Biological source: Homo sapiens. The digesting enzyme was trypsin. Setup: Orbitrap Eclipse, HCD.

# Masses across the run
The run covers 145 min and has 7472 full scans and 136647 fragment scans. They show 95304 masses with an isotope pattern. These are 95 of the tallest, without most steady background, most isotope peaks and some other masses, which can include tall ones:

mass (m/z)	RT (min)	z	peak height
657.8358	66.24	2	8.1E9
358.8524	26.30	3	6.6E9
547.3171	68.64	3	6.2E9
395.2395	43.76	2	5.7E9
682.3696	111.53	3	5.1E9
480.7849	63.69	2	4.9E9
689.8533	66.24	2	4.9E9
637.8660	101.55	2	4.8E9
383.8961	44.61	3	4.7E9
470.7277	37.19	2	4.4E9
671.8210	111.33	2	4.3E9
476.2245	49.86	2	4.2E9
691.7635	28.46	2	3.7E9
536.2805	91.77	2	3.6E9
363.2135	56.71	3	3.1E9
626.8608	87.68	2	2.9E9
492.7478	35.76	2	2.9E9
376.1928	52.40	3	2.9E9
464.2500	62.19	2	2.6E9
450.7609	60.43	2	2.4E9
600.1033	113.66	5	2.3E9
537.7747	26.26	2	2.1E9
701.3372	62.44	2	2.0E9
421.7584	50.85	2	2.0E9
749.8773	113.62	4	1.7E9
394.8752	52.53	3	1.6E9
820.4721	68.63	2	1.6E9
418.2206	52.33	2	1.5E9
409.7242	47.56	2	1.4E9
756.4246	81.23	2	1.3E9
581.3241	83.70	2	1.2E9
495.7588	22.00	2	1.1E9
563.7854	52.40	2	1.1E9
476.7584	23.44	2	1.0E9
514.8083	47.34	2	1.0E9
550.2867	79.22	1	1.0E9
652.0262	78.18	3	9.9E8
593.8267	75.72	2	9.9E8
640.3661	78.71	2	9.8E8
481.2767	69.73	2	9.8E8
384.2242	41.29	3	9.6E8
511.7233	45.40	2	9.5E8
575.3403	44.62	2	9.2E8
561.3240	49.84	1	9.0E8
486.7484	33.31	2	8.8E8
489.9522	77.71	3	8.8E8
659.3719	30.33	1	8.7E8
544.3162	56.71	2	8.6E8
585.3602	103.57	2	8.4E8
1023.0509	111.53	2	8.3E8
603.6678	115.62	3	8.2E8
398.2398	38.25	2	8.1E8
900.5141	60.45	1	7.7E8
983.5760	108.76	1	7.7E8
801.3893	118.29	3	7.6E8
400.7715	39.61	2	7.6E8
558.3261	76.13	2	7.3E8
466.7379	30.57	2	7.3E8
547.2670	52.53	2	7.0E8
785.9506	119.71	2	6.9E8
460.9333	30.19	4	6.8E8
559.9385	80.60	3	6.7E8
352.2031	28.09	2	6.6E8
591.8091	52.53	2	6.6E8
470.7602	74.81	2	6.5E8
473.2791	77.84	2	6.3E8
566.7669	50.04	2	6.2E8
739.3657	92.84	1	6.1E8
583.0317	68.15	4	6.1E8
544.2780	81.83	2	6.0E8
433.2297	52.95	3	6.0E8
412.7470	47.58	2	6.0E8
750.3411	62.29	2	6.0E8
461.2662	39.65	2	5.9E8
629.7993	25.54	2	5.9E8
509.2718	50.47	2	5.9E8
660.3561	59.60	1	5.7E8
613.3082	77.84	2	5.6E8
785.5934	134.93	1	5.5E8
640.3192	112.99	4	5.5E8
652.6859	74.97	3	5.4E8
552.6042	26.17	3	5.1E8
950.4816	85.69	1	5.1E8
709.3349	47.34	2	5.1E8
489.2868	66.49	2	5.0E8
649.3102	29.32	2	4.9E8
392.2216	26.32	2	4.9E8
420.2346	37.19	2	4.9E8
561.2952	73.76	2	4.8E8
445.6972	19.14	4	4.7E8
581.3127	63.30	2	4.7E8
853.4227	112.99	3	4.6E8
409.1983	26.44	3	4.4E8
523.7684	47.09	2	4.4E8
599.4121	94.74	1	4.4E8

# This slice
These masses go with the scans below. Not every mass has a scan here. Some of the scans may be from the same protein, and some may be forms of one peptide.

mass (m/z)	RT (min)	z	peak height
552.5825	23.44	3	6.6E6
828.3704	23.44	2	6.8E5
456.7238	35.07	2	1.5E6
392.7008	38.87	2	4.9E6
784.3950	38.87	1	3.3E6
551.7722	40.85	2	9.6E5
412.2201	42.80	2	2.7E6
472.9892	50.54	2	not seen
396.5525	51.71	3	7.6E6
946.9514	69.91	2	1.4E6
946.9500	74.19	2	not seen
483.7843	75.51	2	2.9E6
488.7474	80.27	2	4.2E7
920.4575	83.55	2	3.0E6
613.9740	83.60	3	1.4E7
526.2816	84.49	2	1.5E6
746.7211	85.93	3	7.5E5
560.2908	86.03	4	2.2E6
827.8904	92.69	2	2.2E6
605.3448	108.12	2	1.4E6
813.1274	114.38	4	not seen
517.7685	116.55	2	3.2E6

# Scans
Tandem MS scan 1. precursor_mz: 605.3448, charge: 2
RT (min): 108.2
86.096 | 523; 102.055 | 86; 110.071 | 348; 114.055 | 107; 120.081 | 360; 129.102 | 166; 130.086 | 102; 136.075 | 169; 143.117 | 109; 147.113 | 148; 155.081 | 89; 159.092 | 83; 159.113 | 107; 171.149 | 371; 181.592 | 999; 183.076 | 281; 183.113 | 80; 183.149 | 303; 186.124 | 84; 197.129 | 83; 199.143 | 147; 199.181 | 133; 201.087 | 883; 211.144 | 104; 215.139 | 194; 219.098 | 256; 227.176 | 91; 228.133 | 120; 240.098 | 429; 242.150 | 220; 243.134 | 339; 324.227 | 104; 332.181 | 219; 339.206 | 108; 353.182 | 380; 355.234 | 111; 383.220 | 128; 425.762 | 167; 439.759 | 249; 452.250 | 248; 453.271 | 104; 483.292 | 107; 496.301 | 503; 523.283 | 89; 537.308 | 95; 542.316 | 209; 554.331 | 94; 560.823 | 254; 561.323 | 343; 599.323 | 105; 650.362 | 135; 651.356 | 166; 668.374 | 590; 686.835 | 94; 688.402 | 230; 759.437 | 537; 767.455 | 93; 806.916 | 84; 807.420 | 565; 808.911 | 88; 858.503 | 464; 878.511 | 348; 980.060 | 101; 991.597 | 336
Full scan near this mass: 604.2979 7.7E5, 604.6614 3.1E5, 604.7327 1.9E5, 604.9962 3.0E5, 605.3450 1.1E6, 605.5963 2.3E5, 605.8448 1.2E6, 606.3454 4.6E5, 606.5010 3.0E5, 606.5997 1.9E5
Proposed peptides:
#1 QLLQANPILEA	99%
Protein: Myosin-9 (MYH9, P35579) (or a close relative)
Matched peaks:
ion	m/z
Imm-L/I	86.096
Imm-E	102.055
y2-18	201.087
y2	219.098
b2	242.150
int(PIL)	324.227
y3	332.181
b3	355.234
int(PILE)	453.271
b4	483.292
b5-17	537.308
y5	542.316
b5	554.331
b6-18	650.362
b6	668.374
b8	878.511
b9	991.597

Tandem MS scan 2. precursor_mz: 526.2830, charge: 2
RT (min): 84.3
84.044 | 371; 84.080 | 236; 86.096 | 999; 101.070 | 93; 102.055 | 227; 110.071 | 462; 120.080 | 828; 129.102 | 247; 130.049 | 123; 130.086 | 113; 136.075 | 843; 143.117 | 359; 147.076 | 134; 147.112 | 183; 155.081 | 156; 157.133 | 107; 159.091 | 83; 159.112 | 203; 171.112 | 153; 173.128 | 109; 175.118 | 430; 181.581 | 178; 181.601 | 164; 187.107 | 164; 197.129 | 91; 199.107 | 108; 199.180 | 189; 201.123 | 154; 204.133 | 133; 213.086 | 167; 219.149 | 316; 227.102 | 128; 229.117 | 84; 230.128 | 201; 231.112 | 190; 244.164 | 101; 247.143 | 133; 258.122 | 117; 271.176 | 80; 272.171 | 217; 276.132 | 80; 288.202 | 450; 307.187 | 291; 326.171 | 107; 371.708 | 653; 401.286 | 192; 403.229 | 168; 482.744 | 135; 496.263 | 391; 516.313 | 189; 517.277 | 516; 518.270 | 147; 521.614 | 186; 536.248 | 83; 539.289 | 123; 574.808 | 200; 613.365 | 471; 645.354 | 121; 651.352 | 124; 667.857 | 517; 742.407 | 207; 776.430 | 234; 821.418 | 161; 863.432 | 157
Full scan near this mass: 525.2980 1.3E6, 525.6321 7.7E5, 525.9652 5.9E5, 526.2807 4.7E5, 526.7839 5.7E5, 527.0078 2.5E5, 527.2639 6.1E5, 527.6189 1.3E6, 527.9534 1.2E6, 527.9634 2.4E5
Proposed peptides:
#1 QFYPDLIR	99%
Protein: Methanethiol oxidase (SELENBP1, Q13228)
Matched peaks:
ion	m/z
Imm-Q-17	84.044
Imm-L/I	86.096
a1	101.070
Imm-F	120.080
Imm-Y	136.075
y1	175.118
b2-18	258.122
y2-17	271.176
b2	276.132
y2	288.202
y5^2	307.187
int(PDL)	326.171
y3	401.286
y4	516.313
p-18^2	517.277
b4	536.248
y5	613.365
y6	776.430

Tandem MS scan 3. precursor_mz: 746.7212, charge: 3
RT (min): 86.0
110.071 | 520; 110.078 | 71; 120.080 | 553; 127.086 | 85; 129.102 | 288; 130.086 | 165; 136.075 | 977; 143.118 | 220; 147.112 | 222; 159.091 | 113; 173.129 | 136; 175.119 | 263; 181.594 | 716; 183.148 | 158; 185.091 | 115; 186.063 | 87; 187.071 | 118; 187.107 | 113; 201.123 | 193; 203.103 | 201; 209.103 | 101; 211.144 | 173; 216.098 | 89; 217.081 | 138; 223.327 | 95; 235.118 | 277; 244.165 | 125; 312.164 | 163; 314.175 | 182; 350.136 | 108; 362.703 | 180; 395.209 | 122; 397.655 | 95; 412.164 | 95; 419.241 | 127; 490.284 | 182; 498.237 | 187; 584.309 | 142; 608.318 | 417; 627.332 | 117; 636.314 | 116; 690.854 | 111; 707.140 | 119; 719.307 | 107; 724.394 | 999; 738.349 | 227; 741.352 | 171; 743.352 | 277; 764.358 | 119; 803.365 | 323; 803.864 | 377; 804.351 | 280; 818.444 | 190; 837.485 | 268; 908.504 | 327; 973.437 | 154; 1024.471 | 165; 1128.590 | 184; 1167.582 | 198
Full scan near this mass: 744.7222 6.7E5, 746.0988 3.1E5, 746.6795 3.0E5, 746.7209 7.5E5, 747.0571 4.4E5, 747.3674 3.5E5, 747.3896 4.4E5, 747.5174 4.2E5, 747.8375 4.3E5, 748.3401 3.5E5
Proposed peptides:
#1 GVTHNVPIYEGYALPHAIMR	99%
Protein: Actin, aortic smooth muscle (ACTA2, P62736) (or a close relative)
Matched peaks:
ion	m/z
Imm-H	110.071
a2	129.102
Imm-Y	136.075
int(VT-28)	173.129
y1	175.119
int(PI-28)	183.148
int(EG)	187.071
int(VT)	201.123
int(HA)	209.103
int(PI)	211.144
int(PH)	235.118
y5^2	314.175
int(YEG)	350.136
y6^2	362.703
b4	395.209
y3	419.241
y4	490.284
b6	608.318
y5	627.332
y6	724.394
b8	818.444
y7	837.485
y8	908.504
y10	1128.590
b11	1167.582

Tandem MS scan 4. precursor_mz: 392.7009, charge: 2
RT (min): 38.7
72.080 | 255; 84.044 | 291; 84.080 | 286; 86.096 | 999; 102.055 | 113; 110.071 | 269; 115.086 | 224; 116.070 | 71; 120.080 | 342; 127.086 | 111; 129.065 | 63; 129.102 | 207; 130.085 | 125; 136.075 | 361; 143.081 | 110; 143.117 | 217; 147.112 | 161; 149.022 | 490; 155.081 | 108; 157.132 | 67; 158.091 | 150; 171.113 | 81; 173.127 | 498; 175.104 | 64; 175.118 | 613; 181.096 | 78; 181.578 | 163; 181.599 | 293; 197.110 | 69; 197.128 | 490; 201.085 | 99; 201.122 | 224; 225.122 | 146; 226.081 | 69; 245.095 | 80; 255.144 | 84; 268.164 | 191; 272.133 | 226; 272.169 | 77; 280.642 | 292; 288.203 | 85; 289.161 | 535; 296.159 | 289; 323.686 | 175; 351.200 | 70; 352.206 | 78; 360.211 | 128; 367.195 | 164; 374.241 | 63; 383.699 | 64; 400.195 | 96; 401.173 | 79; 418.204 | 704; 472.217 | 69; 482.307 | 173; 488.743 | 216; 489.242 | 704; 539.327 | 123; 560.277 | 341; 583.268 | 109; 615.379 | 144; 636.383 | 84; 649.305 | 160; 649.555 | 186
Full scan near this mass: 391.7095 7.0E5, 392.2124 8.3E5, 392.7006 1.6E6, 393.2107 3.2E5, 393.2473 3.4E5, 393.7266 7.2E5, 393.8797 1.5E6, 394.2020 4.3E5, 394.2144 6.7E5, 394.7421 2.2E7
Proposed peptides:
#1 [Gln->pyro-Glu]-QLAAENR	99%
Protein: Myosin-9 (MYH9, P35579)
Matched peaks:
ion	m/z
a1	84.044
Imm-L/I	86.096
Imm-E	102.055
int(AA-28)	115.086
int(AA)	143.081
y1-17	158.091
y1	175.118
a2	197.128
int(AE)	201.085
b2	225.122
a3	268.164
y2-17	272.133
y5^2	280.642
y2	289.161
b3	296.159
b4	367.195
y3-18	400.195
y3-17	401.173
y3	418.204
y4-17	472.217
y4	489.242
y5	560.277

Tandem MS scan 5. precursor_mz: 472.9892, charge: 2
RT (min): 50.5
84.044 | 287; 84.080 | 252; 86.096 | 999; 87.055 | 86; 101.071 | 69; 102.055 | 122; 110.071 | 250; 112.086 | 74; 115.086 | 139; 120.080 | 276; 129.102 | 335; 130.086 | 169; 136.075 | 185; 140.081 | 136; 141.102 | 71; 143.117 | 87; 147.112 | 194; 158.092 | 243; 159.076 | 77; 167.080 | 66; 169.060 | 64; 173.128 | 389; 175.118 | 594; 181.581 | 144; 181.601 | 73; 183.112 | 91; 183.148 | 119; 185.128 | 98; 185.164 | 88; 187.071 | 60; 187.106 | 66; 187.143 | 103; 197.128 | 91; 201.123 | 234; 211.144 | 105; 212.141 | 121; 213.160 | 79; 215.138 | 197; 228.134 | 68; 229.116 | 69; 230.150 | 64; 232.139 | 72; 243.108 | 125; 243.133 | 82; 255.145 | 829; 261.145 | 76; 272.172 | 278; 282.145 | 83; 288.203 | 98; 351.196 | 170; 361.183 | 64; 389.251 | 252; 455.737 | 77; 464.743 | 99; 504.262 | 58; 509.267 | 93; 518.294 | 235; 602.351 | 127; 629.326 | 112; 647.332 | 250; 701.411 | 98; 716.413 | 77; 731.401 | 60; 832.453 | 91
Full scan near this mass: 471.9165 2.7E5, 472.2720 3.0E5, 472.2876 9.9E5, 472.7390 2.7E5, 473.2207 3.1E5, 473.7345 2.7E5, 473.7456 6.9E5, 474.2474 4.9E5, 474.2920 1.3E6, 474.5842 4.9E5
Proposed peptides: not identified

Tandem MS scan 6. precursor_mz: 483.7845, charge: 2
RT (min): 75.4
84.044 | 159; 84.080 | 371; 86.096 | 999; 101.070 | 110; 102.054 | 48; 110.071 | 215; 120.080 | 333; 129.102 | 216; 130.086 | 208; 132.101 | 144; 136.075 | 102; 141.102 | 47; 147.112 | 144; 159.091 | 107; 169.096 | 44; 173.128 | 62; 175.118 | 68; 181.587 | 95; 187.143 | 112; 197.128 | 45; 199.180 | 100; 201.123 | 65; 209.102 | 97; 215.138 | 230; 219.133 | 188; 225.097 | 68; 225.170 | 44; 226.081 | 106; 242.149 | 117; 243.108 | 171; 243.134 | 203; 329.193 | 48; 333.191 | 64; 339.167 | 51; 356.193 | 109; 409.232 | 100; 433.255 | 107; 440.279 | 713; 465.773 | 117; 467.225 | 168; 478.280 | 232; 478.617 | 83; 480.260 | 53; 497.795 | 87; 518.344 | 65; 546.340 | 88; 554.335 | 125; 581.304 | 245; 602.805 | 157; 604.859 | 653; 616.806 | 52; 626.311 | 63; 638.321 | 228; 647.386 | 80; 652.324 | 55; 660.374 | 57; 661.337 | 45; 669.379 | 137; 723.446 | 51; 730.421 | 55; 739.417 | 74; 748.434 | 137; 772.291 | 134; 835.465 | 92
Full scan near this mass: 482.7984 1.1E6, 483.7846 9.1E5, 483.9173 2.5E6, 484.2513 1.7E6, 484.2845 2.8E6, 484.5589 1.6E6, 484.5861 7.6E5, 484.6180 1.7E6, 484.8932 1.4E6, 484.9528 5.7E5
Proposed peptides:
#1 RLYITTSL	70%
Protein: Methanethiol oxidase (SELENBP1, Q13228), if the peptide is right
Matched peaks:
ion	m/z
Imm-L/I	86.096
y1	132.101
Imm-Y	136.075
y2-18	201.123
y2	219.133
b7-18^2	409.232
b3	433.255
a4	518.344
b4	546.340
b5	647.386
b6-18	730.421
b6	748.434
b7	835.465

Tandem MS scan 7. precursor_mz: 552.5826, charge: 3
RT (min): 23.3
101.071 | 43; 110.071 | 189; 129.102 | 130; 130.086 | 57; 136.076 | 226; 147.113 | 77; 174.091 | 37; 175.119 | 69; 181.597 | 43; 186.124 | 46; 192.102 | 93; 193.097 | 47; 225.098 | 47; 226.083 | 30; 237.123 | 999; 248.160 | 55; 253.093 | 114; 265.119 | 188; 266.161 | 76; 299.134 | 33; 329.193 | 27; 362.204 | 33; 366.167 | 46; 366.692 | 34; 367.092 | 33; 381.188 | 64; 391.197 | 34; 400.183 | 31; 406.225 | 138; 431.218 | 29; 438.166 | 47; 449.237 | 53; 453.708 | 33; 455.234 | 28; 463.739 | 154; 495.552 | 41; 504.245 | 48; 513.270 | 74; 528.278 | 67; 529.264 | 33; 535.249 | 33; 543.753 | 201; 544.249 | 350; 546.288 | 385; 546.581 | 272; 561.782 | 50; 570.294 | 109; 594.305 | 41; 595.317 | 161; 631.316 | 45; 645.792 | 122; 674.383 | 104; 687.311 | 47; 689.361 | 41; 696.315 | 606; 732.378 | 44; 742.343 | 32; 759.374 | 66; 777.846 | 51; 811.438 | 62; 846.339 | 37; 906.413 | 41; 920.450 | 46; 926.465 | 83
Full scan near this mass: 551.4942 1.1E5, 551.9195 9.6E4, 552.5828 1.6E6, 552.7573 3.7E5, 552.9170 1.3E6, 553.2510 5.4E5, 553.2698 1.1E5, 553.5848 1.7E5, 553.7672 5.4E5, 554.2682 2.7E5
Proposed peptides:
#1 TYTC[Trioxidation]NVDHKPSNTK	90%
Protein: Immunoglobulin heavy constant gamma 4 (IGHG4, P01861) (or a close relative)
Matched peaks:
ion	m/z
Imm-H	110.071
y1-18	129.102
y1-17	130.086
Imm-Y	136.076
y1	147.113
int(DH-28)	225.098
a2	237.123
y2	248.160
int(DH)	253.093
b2	265.119
int(HK)	266.161
int(PSN)	299.134
y3	362.204
b3	366.167
int(TC[Trioxidation]N)	367.092
int(DHK)	381.188
int(PSNT)	400.183
y7^2	406.225
y4	449.237
y8^2	463.739
y9^2	513.270
y5-18	528.278
y5-17	529.264
y5	546.288
p-18^3	546.581
y10-17^2	561.782
y10^2	570.294
y11^2	645.792
y6	674.383
y12-18^2	687.311
y12^2	696.315
y13^2	777.846
y7	811.438
y8	926.465

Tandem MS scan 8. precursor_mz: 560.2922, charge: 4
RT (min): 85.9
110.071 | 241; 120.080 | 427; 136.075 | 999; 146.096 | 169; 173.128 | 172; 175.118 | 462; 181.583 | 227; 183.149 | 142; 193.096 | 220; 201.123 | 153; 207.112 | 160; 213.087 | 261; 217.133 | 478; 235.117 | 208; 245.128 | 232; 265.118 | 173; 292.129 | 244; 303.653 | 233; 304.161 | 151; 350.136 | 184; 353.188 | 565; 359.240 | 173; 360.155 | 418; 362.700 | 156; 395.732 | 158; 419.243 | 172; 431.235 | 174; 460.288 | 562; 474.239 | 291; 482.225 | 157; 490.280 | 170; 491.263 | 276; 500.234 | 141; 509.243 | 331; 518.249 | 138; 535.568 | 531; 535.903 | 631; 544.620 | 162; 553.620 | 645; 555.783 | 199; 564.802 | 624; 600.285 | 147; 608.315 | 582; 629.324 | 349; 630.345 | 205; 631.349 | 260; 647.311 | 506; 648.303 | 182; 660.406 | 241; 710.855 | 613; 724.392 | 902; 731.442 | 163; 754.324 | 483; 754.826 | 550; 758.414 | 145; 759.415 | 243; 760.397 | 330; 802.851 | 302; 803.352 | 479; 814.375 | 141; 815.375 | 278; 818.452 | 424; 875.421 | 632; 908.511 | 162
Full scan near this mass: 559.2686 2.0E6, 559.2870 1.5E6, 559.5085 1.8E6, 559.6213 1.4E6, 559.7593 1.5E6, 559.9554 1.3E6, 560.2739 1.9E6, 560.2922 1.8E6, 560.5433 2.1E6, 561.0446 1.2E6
The same neutral mass as scan 3, in a different charge state and at about the same time. Recurring here: scan 3's b6, b8, y1, y3, y4, y6, y6^2 and y8.
Proposed peptides:
#1 GVTHNVPIYEGYALPHAIMR	99%
Protein: Actin, aortic smooth muscle (ACTA2, P62736) (or a close relative)
Matched peaks:
ion	m/z
Imm-H	110.071
Imm-Y	136.075
y1	175.118
int(GYA)	292.129
int(YEG)	350.136
b7^2	353.188
y6^2	362.700
y3	419.243
y12^3	474.239
y4	490.280
b9^2	491.263
b5	509.243
b10^2	555.783
y10^2	564.802
b6	608.315
y11^2	629.324
y12^2	710.855
y6	724.392
b8	818.452
y8	908.511

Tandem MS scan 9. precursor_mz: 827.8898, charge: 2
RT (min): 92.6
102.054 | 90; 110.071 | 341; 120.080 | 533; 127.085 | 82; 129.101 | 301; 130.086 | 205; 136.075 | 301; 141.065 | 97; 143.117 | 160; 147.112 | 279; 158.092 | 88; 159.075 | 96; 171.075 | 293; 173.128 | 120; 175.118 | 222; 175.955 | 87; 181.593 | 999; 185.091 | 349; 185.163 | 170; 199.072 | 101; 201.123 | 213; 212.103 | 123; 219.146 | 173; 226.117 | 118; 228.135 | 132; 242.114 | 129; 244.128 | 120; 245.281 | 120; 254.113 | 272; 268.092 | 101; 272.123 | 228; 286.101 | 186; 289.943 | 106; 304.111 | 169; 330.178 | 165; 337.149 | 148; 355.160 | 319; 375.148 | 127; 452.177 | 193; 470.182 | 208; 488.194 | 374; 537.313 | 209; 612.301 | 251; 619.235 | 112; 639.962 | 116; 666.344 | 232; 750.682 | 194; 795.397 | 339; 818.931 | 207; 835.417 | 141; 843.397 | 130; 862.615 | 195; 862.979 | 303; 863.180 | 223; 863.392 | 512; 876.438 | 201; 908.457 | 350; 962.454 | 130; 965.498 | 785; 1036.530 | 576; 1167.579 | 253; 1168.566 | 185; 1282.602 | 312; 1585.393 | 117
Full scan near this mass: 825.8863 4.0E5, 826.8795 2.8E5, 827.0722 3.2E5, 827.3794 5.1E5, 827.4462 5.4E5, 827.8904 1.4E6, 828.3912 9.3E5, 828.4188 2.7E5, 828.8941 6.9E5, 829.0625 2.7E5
Proposed peptides:
#1 [Acetyl]-AASTDMAGLEESFRK	99%
Protein: Tubulin polymerization-promoting protein family member 3 (TPPP3, Q9BW30)
Matched peaks:
ion	m/z
Imm-E	102.054
Imm-F	120.080
y1-18	129.101
y1-17	130.086
y1	147.112
b2	185.091
a3	244.128
b3-18	254.113
b3	272.123
int(STD-18)	286.101
int(STD)	304.111
b4-18	355.160
int(ASTD)	375.148
b5-18	470.182
b5	488.194
y4	537.313
b6	619.235
y5	666.344
y6	795.397
y8	965.498
y9	1036.530
y10	1167.579
y11	1282.602

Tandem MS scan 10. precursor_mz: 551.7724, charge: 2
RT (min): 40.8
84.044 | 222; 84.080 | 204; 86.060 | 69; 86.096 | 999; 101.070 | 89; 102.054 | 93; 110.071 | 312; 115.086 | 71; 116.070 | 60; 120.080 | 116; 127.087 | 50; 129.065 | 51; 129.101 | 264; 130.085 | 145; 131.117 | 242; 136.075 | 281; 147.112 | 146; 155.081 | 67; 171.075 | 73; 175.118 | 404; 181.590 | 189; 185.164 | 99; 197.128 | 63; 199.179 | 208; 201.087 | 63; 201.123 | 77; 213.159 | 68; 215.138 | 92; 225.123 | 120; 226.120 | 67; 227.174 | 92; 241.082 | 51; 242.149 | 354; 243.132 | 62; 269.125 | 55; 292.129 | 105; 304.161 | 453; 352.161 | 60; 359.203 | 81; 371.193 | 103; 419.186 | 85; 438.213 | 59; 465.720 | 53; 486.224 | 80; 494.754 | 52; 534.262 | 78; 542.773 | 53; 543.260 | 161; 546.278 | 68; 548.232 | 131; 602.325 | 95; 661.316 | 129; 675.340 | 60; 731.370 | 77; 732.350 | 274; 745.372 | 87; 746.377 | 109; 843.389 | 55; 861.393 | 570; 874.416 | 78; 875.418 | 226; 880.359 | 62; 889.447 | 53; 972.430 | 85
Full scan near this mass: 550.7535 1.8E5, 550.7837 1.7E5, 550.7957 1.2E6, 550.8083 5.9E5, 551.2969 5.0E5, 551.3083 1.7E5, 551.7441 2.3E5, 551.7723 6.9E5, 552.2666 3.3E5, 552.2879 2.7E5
Proposed peptides:
#1 LQEALEDER	99%
Protein: Switch-associated protein 70 (SWAP70, Q9UH65)
Matched peaks:
ion	m/z
Imm-E-18	84.044
Imm-L/I	86.096
Imm-Q	101.070
Imm-E	102.054
y1	175.118
int(EA)	201.087
int(LE-28)	215.138
b2-17	225.123
b2	242.149
int(LE)	243.132
y2	304.161
b3	371.193
y3	419.186
y8-18^2	486.224
p-18^2	542.773
p-17^2	543.260
y4	548.232
y5	661.316
y6	732.350
y7-18	843.389
y7	861.393
y8-17	972.430
Another precursor seems to contribute: ASTLESGVPSR [z=2] - y3 359.203, y6 602.325, y7 731.370, b8 745.372

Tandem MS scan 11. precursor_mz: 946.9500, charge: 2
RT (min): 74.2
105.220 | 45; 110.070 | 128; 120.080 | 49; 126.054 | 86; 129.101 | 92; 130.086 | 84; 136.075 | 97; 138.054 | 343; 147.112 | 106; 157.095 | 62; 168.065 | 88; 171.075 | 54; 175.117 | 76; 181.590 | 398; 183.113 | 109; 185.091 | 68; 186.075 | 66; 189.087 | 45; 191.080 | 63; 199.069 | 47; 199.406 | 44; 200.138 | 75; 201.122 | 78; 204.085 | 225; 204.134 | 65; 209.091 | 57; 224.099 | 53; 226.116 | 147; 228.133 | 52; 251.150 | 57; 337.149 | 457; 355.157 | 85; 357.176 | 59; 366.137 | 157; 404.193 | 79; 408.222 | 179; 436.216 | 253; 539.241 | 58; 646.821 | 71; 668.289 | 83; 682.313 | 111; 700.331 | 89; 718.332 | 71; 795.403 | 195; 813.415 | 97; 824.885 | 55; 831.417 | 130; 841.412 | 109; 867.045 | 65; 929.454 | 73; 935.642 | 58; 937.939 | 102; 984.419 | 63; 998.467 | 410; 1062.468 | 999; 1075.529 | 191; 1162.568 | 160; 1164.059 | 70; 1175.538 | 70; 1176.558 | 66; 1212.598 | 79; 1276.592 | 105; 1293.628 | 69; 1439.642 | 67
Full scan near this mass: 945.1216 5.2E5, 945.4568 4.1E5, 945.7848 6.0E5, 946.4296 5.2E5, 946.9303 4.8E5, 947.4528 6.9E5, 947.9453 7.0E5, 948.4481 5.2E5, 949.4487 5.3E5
Proposed peptides:
#1 EPQVYTLPPSQEEM[Oxidation]TK	20%
#2 EPQVYTLP[Oxidation]PSQEEMTK	10%
#3 EPQVYTLPP[Oxidation]SQEEMTK	10%
These differ only in where the modification sits.
Protein: Immunoglobulin heavy constant gamma 4 (IGHG4, P01861), if the peptide is right
Matched peaks, assuming the first:
ion	m/z
y1-18	129.101
y1-17	130.086
Imm-Y	136.075
y1	147.112
b2-18	209.091
b3-18	337.149
b3	355.157
b4-18	436.216
int(PPSQE)	539.241
b6-18	700.331
b6	718.332
b7-18	813.415
y14-18^2	824.885
b7	831.417
p-18^2	937.939
y9-64	998.467
y9	1062.468
y10	1175.538
y11-64	1212.598
y11	1276.592
y12	1439.642

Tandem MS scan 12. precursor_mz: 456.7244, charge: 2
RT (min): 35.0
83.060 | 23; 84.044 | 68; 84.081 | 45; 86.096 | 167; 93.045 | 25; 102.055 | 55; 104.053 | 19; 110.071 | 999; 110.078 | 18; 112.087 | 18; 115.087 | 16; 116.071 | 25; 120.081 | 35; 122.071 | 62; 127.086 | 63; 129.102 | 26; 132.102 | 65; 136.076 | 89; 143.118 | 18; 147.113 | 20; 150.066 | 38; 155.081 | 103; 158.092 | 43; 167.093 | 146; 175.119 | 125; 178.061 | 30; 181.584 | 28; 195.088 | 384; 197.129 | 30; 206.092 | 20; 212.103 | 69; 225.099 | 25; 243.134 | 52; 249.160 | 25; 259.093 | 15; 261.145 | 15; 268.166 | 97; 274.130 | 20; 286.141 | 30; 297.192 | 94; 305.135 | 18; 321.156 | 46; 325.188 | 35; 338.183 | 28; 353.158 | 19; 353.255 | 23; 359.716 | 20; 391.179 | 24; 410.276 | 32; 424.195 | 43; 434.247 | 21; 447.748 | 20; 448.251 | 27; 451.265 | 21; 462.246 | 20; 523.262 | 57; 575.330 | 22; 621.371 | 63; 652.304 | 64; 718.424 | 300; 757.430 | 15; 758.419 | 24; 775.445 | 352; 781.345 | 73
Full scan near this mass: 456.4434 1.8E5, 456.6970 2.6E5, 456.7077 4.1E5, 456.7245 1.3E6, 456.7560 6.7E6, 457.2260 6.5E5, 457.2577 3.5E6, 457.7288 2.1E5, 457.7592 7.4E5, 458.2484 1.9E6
Proposed peptides:
#1 HSQAVEEL	70%
Protein: Myosin-9 (MYH9, P35579), if the peptide is right
Matched peaks:
ion	m/z
Imm-E-18	84.044
Imm-L/I	86.096
Imm-E	102.055
Imm-H	110.071
y1	132.102
b2	225.099
y2-18	243.134
y2	261.145
b3	353.158
b7^2	391.179
b4	424.195
b5	523.262
b6	652.304
b7	781.345

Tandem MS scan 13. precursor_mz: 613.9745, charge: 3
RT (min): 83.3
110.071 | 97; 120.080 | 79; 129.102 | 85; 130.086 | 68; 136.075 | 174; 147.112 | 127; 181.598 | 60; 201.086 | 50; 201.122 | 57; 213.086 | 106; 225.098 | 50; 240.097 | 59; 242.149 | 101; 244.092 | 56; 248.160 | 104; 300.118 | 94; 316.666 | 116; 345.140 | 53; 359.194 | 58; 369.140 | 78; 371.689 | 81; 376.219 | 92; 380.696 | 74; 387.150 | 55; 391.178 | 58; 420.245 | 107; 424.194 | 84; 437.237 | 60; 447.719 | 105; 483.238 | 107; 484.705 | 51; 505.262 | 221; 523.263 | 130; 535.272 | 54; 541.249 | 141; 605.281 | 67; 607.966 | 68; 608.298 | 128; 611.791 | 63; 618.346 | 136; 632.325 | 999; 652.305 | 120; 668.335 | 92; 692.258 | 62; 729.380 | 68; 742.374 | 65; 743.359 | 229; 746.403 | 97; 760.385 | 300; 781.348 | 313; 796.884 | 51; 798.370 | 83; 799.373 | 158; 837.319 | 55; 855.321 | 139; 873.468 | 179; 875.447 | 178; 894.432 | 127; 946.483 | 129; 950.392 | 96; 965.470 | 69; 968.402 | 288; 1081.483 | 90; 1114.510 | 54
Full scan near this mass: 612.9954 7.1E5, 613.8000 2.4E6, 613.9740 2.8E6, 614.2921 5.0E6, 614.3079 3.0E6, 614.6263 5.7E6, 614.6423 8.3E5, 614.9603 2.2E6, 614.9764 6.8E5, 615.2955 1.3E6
Proposed peptides:
#1 HSQAVEELAEQLEQTK	99%
Protein: Myosin-9 (MYH9, P35579)
Matched peaks:
ion	m/z
Imm-H	110.071
y1-18	129.102
y1-17	130.086
y1	147.112
b2	225.098
y2	248.160
y3-17	359.194
y3	376.219
b7^2	391.178
b4	424.194
b8^2	447.719
b9^2	483.238
y4	505.262
b5	523.263
p-18^3	607.966
p-17^3	608.298
b11^2	611.791
y5	618.346
b6	652.305
b12^2	668.335
y6-17	729.380
y6	746.403
b7	781.348
b14^2	796.884
y7	875.447
b8	894.432
y8	946.483
b9	965.470

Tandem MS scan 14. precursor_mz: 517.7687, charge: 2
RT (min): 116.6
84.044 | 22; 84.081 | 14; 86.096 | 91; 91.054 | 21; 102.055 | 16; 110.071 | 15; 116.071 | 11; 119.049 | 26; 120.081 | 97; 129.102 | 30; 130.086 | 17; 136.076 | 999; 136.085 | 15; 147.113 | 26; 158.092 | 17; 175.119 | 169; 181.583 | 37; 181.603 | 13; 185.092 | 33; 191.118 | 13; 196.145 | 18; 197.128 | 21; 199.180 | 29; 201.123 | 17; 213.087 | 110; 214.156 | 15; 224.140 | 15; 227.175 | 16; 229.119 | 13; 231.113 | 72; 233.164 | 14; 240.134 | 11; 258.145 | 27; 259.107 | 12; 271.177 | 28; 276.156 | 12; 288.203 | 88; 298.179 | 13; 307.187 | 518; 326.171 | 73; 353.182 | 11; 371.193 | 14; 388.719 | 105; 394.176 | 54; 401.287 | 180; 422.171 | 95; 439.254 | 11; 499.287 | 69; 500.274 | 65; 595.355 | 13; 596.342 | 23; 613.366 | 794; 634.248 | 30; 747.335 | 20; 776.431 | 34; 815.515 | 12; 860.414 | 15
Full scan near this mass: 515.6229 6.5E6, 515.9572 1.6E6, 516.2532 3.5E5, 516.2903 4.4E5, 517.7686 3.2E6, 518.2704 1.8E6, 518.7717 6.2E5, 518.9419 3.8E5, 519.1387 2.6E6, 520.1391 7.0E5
Compared with scan 2, this peptide measures about 17.03 Da lighter. Recurring here: that scan's y1, y2, y3, y5, y5^2 and y6. Shifted by that mass: that scan's b2 to 259.107.
Proposed peptides:
#1 [Gln->pyro-Glu]-QFYPDLIR	99%
Protein: Methanethiol oxidase (SELENBP1, Q13228)
Matched peaks:
ion	m/z
a1	84.044
Imm-L/I	86.096
Imm-F	120.081
Imm-Y	136.076
y1-17	158.092
y1	175.119
int(PD-28)	185.092
int(LI-28)	199.180
int(DL-28)	201.123
int(PD)	213.087
int(LI)	227.175
int(DL)	229.119
a2	231.113
b2	259.107
y2-17	271.177
y2	288.203
y5-18^2	298.179
y5^2	307.187
int(PDL)	326.171
y6^2	388.719
a3	394.176
y3	401.287
b3	422.171
int(PDLI)	439.254
y4-17	499.287
y5-18	595.355
y5-17	596.342
y5	613.366
b5	634.248
b6	747.335
y6	776.431
b7	860.414

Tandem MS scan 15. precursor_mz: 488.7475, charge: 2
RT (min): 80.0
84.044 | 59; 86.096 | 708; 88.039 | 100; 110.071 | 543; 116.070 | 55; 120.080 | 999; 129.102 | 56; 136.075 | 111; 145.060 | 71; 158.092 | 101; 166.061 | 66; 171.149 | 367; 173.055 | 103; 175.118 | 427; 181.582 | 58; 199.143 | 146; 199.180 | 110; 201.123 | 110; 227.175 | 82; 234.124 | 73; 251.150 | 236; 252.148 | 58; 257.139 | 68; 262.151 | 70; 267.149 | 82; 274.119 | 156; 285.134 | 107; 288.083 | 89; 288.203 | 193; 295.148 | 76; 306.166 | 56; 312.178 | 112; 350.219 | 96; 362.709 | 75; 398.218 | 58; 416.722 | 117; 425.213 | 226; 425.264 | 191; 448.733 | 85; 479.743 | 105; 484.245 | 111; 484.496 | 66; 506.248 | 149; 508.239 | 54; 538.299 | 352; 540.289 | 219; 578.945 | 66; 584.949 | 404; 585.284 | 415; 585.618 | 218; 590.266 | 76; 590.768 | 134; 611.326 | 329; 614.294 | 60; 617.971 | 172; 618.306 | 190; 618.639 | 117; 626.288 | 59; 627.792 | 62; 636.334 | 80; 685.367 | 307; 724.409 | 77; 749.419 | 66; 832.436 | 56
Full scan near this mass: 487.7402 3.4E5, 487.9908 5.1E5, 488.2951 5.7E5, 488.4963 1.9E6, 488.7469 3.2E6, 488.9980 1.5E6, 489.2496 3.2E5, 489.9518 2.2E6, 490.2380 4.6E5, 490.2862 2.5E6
Proposed peptides:
#1 GSFFLYSR	99%
Protein: Immunoglobulin heavy constant gamma 4 (IGHG4, P01861)
Matched peaks:
ion	m/z
Imm-L/I	86.096
Imm-F	120.080
Imm-Y	136.075
b2	145.060
y1-17	158.092
y1	175.118
y2	262.151
b3-18	274.119
y6^2	416.722
y3	425.213
p-18^2	479.743
y4	538.299
y5	685.367
y6	832.436

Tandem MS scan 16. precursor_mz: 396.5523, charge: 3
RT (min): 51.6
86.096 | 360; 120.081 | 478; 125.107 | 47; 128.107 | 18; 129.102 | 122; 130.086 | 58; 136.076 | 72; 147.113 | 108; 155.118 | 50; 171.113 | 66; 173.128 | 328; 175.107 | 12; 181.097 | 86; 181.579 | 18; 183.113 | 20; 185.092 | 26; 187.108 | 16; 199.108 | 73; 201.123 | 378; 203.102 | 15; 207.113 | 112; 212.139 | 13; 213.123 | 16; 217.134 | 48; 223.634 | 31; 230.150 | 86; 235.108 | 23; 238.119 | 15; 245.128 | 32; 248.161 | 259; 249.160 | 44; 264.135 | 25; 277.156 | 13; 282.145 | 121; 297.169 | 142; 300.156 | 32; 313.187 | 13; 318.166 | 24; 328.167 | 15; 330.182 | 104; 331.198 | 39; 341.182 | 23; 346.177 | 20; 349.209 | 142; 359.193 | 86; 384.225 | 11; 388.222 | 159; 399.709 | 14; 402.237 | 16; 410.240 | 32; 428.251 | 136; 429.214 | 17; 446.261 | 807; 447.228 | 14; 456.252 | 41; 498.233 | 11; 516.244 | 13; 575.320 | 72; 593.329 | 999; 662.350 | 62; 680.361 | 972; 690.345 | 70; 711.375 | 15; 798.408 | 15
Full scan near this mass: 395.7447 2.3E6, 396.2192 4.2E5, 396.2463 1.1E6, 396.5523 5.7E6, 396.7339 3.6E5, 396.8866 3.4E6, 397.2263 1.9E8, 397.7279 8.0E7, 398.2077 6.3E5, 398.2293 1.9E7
Proposed peptides:
#1 YLLSGAGEHLK	55%
Protein: Myosin-9 (MYH9, P35579), if the peptide is right
Matched peaks:
ion	m/z
Imm-L/I	86.096
y1-18	129.102
y1-17	130.086
Imm-Y	136.076
y1	147.113
a2	249.160
b2	277.156
y8^2	399.709
y9^2	456.252
b7	662.350
y7	711.375
y8	798.408

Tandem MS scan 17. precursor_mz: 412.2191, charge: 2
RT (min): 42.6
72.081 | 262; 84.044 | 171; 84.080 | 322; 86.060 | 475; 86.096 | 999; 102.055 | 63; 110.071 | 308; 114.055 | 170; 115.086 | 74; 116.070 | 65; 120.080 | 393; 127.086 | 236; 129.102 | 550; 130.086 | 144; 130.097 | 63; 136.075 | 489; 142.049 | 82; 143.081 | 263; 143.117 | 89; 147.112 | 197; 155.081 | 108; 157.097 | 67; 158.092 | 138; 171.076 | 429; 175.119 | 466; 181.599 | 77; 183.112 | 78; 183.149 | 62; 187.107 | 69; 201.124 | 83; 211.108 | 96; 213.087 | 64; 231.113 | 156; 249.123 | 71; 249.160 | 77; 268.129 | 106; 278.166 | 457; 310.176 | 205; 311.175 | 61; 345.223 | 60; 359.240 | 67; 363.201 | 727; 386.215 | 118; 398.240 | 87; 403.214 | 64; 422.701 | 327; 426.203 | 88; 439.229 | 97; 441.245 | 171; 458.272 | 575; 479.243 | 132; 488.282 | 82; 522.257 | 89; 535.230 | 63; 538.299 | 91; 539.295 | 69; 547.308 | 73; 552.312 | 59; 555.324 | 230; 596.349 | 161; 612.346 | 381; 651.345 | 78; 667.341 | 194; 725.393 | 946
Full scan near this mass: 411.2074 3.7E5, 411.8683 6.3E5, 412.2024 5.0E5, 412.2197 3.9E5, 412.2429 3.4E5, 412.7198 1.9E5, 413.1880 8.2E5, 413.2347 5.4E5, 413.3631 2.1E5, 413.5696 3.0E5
Proposed peptides:
#1 GVDGPPGPK	45%
Protein: Collagen alpha-1(XI) chain (COL11A1, P12107), if the peptide is right
Matched peaks:
ion	m/z
Imm-V	72.081
Imm-K-17	84.080
a2	129.102
y1-17	130.086
y1	147.112
b2	157.097
y4	398.240
p-18^2	403.214
b5	426.203
y6	552.312
y7	667.341

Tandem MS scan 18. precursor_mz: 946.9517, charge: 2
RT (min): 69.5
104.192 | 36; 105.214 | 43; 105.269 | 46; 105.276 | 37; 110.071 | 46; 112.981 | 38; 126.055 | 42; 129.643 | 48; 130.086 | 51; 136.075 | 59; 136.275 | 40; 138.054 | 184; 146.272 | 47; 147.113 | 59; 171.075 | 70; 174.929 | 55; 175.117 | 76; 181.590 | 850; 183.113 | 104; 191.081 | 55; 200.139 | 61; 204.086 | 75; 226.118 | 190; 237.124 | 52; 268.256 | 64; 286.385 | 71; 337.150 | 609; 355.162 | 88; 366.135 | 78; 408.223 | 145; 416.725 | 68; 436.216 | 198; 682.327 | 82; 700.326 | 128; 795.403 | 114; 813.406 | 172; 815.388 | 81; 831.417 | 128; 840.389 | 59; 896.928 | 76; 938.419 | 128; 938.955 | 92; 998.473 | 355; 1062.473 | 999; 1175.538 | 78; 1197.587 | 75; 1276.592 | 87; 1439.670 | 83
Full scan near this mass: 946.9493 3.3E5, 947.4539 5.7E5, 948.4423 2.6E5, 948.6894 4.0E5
Proposed peptides:
#1 EPQVYTLPPSQEEM[Oxidation]TK	20%
#2 EPQVYTLP[Oxidation]PSQEEMTK	10%
#3 EPQVYTLPP[Oxidation]SQEEMTK	10%
These differ only in where the modification sits.
Protein: Immunoglobulin heavy constant gamma 4 (IGHG4, P01861), if the peptide is right
Matched peaks, assuming the first:
ion	m/z
y1-17	130.086
Imm-Y	136.075
y1	147.113
int(PQ)	226.118
b3-18	337.150
b3	355.162
b4-18	436.216
b6-18	700.326
b7-18	813.406
b7	831.417
y9-64	998.473
y9	1062.473
y10	1175.538
y11	1276.592
y12	1439.670

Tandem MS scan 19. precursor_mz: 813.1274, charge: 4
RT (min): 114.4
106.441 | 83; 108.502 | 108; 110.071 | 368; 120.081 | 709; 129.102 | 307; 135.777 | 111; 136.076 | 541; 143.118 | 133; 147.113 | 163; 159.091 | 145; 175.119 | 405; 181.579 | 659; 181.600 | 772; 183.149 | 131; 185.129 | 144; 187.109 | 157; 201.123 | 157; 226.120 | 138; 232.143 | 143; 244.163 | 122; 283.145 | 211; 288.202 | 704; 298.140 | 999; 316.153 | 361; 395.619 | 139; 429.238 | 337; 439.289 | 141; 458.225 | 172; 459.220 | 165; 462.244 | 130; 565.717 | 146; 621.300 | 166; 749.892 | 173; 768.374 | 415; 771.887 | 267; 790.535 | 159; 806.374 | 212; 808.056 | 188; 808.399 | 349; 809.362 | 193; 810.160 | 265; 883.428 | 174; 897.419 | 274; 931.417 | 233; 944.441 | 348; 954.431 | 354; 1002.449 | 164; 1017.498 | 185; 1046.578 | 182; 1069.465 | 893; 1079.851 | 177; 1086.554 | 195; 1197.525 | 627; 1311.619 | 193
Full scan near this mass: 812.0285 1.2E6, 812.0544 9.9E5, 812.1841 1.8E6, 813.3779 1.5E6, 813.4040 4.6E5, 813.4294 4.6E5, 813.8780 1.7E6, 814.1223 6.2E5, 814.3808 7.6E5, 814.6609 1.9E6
Proposed peptides: unknown
Some peaks fit a peptide that may have been co-isolated: DSLLQDGEFSMDLR [z=2] - y1 175.119, y2 288.202, b3 316.153, b4 429.238, y5 621.300, y6 768.374, y7 897.419, y8 954.431, y9 1069.465, y10 1197.525

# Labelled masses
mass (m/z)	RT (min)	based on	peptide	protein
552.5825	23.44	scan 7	TYTC[Trioxidation]NVDHKPSNTK	IGHG4 (or a close relative)
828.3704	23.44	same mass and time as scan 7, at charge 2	TYTC[Trioxidation]NVDHKPSNTK	IGHG4 (or a close relative)
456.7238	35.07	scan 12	HSQAVEEL (uncertain)	MYH9, if the peptide is right
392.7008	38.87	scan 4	[Gln->pyro-Glu]-QLAAENR	MYH9
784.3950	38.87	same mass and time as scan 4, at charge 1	[Gln->pyro-Glu]-QLAAENR	MYH9
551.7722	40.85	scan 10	LQEALEDER	SWAP70
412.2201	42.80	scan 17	GVDGPPGPK (only a guess)	COL11A1, if the peptide is right
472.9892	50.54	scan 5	unknown	-
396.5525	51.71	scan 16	YLLSGAGEHLK (uncertain)	MYH9, if the peptide is right
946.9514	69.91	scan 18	EPQVYTLPPSQEEM[Oxidation]TK (only a guess)	IGHG4, if the peptide is right
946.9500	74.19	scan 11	EPQVYTLPPSQEEM[Oxidation]TK (only a guess)	IGHG4, if the peptide is right
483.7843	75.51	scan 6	RLYITTSL (uncertain)	SELENBP1, if the peptide is right
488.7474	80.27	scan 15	GSFFLYSR	IGHG4
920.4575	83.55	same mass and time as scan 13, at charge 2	HSQAVEELAEQLEQTK	MYH9
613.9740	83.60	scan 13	HSQAVEELAEQLEQTK	MYH9
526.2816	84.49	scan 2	QFYPDLIR	SELENBP1
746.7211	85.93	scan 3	GVTHNVPIYEGYALPHAIMR	ACTA2 (or a close relative)
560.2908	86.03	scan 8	GVTHNVPIYEGYALPHAIMR	ACTA2 (or a close relative)
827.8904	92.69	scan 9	[Acetyl]-AASTDMAGLEESFRK	TPPP3
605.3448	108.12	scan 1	QLLQANPILEA	MYH9 (or a close relative)
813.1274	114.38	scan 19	unknown	-
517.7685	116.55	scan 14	[Gln->pyro-Glu]-QFYPDLIR	SELENBP1

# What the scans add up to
- Scans 1, 4 and 13: 3 peptides of Myosin-9 (MYH9, P35579). These scans cover residues 210-220, 861-867 and 1194-1209 of its 1960 residues. 1 of the peptides could also come from a close relative. Scans 12 and 16 may belong here too.
- Scans 7 and 15: 2 peptides of Immunoglobulin heavy constant gamma 4 (IGHG4, P01861). These scans cover residues 80-93 and 282-289 of its 396 residues. 1 of the peptides could also come from a close relative. Scans 11 and 18 may belong here too.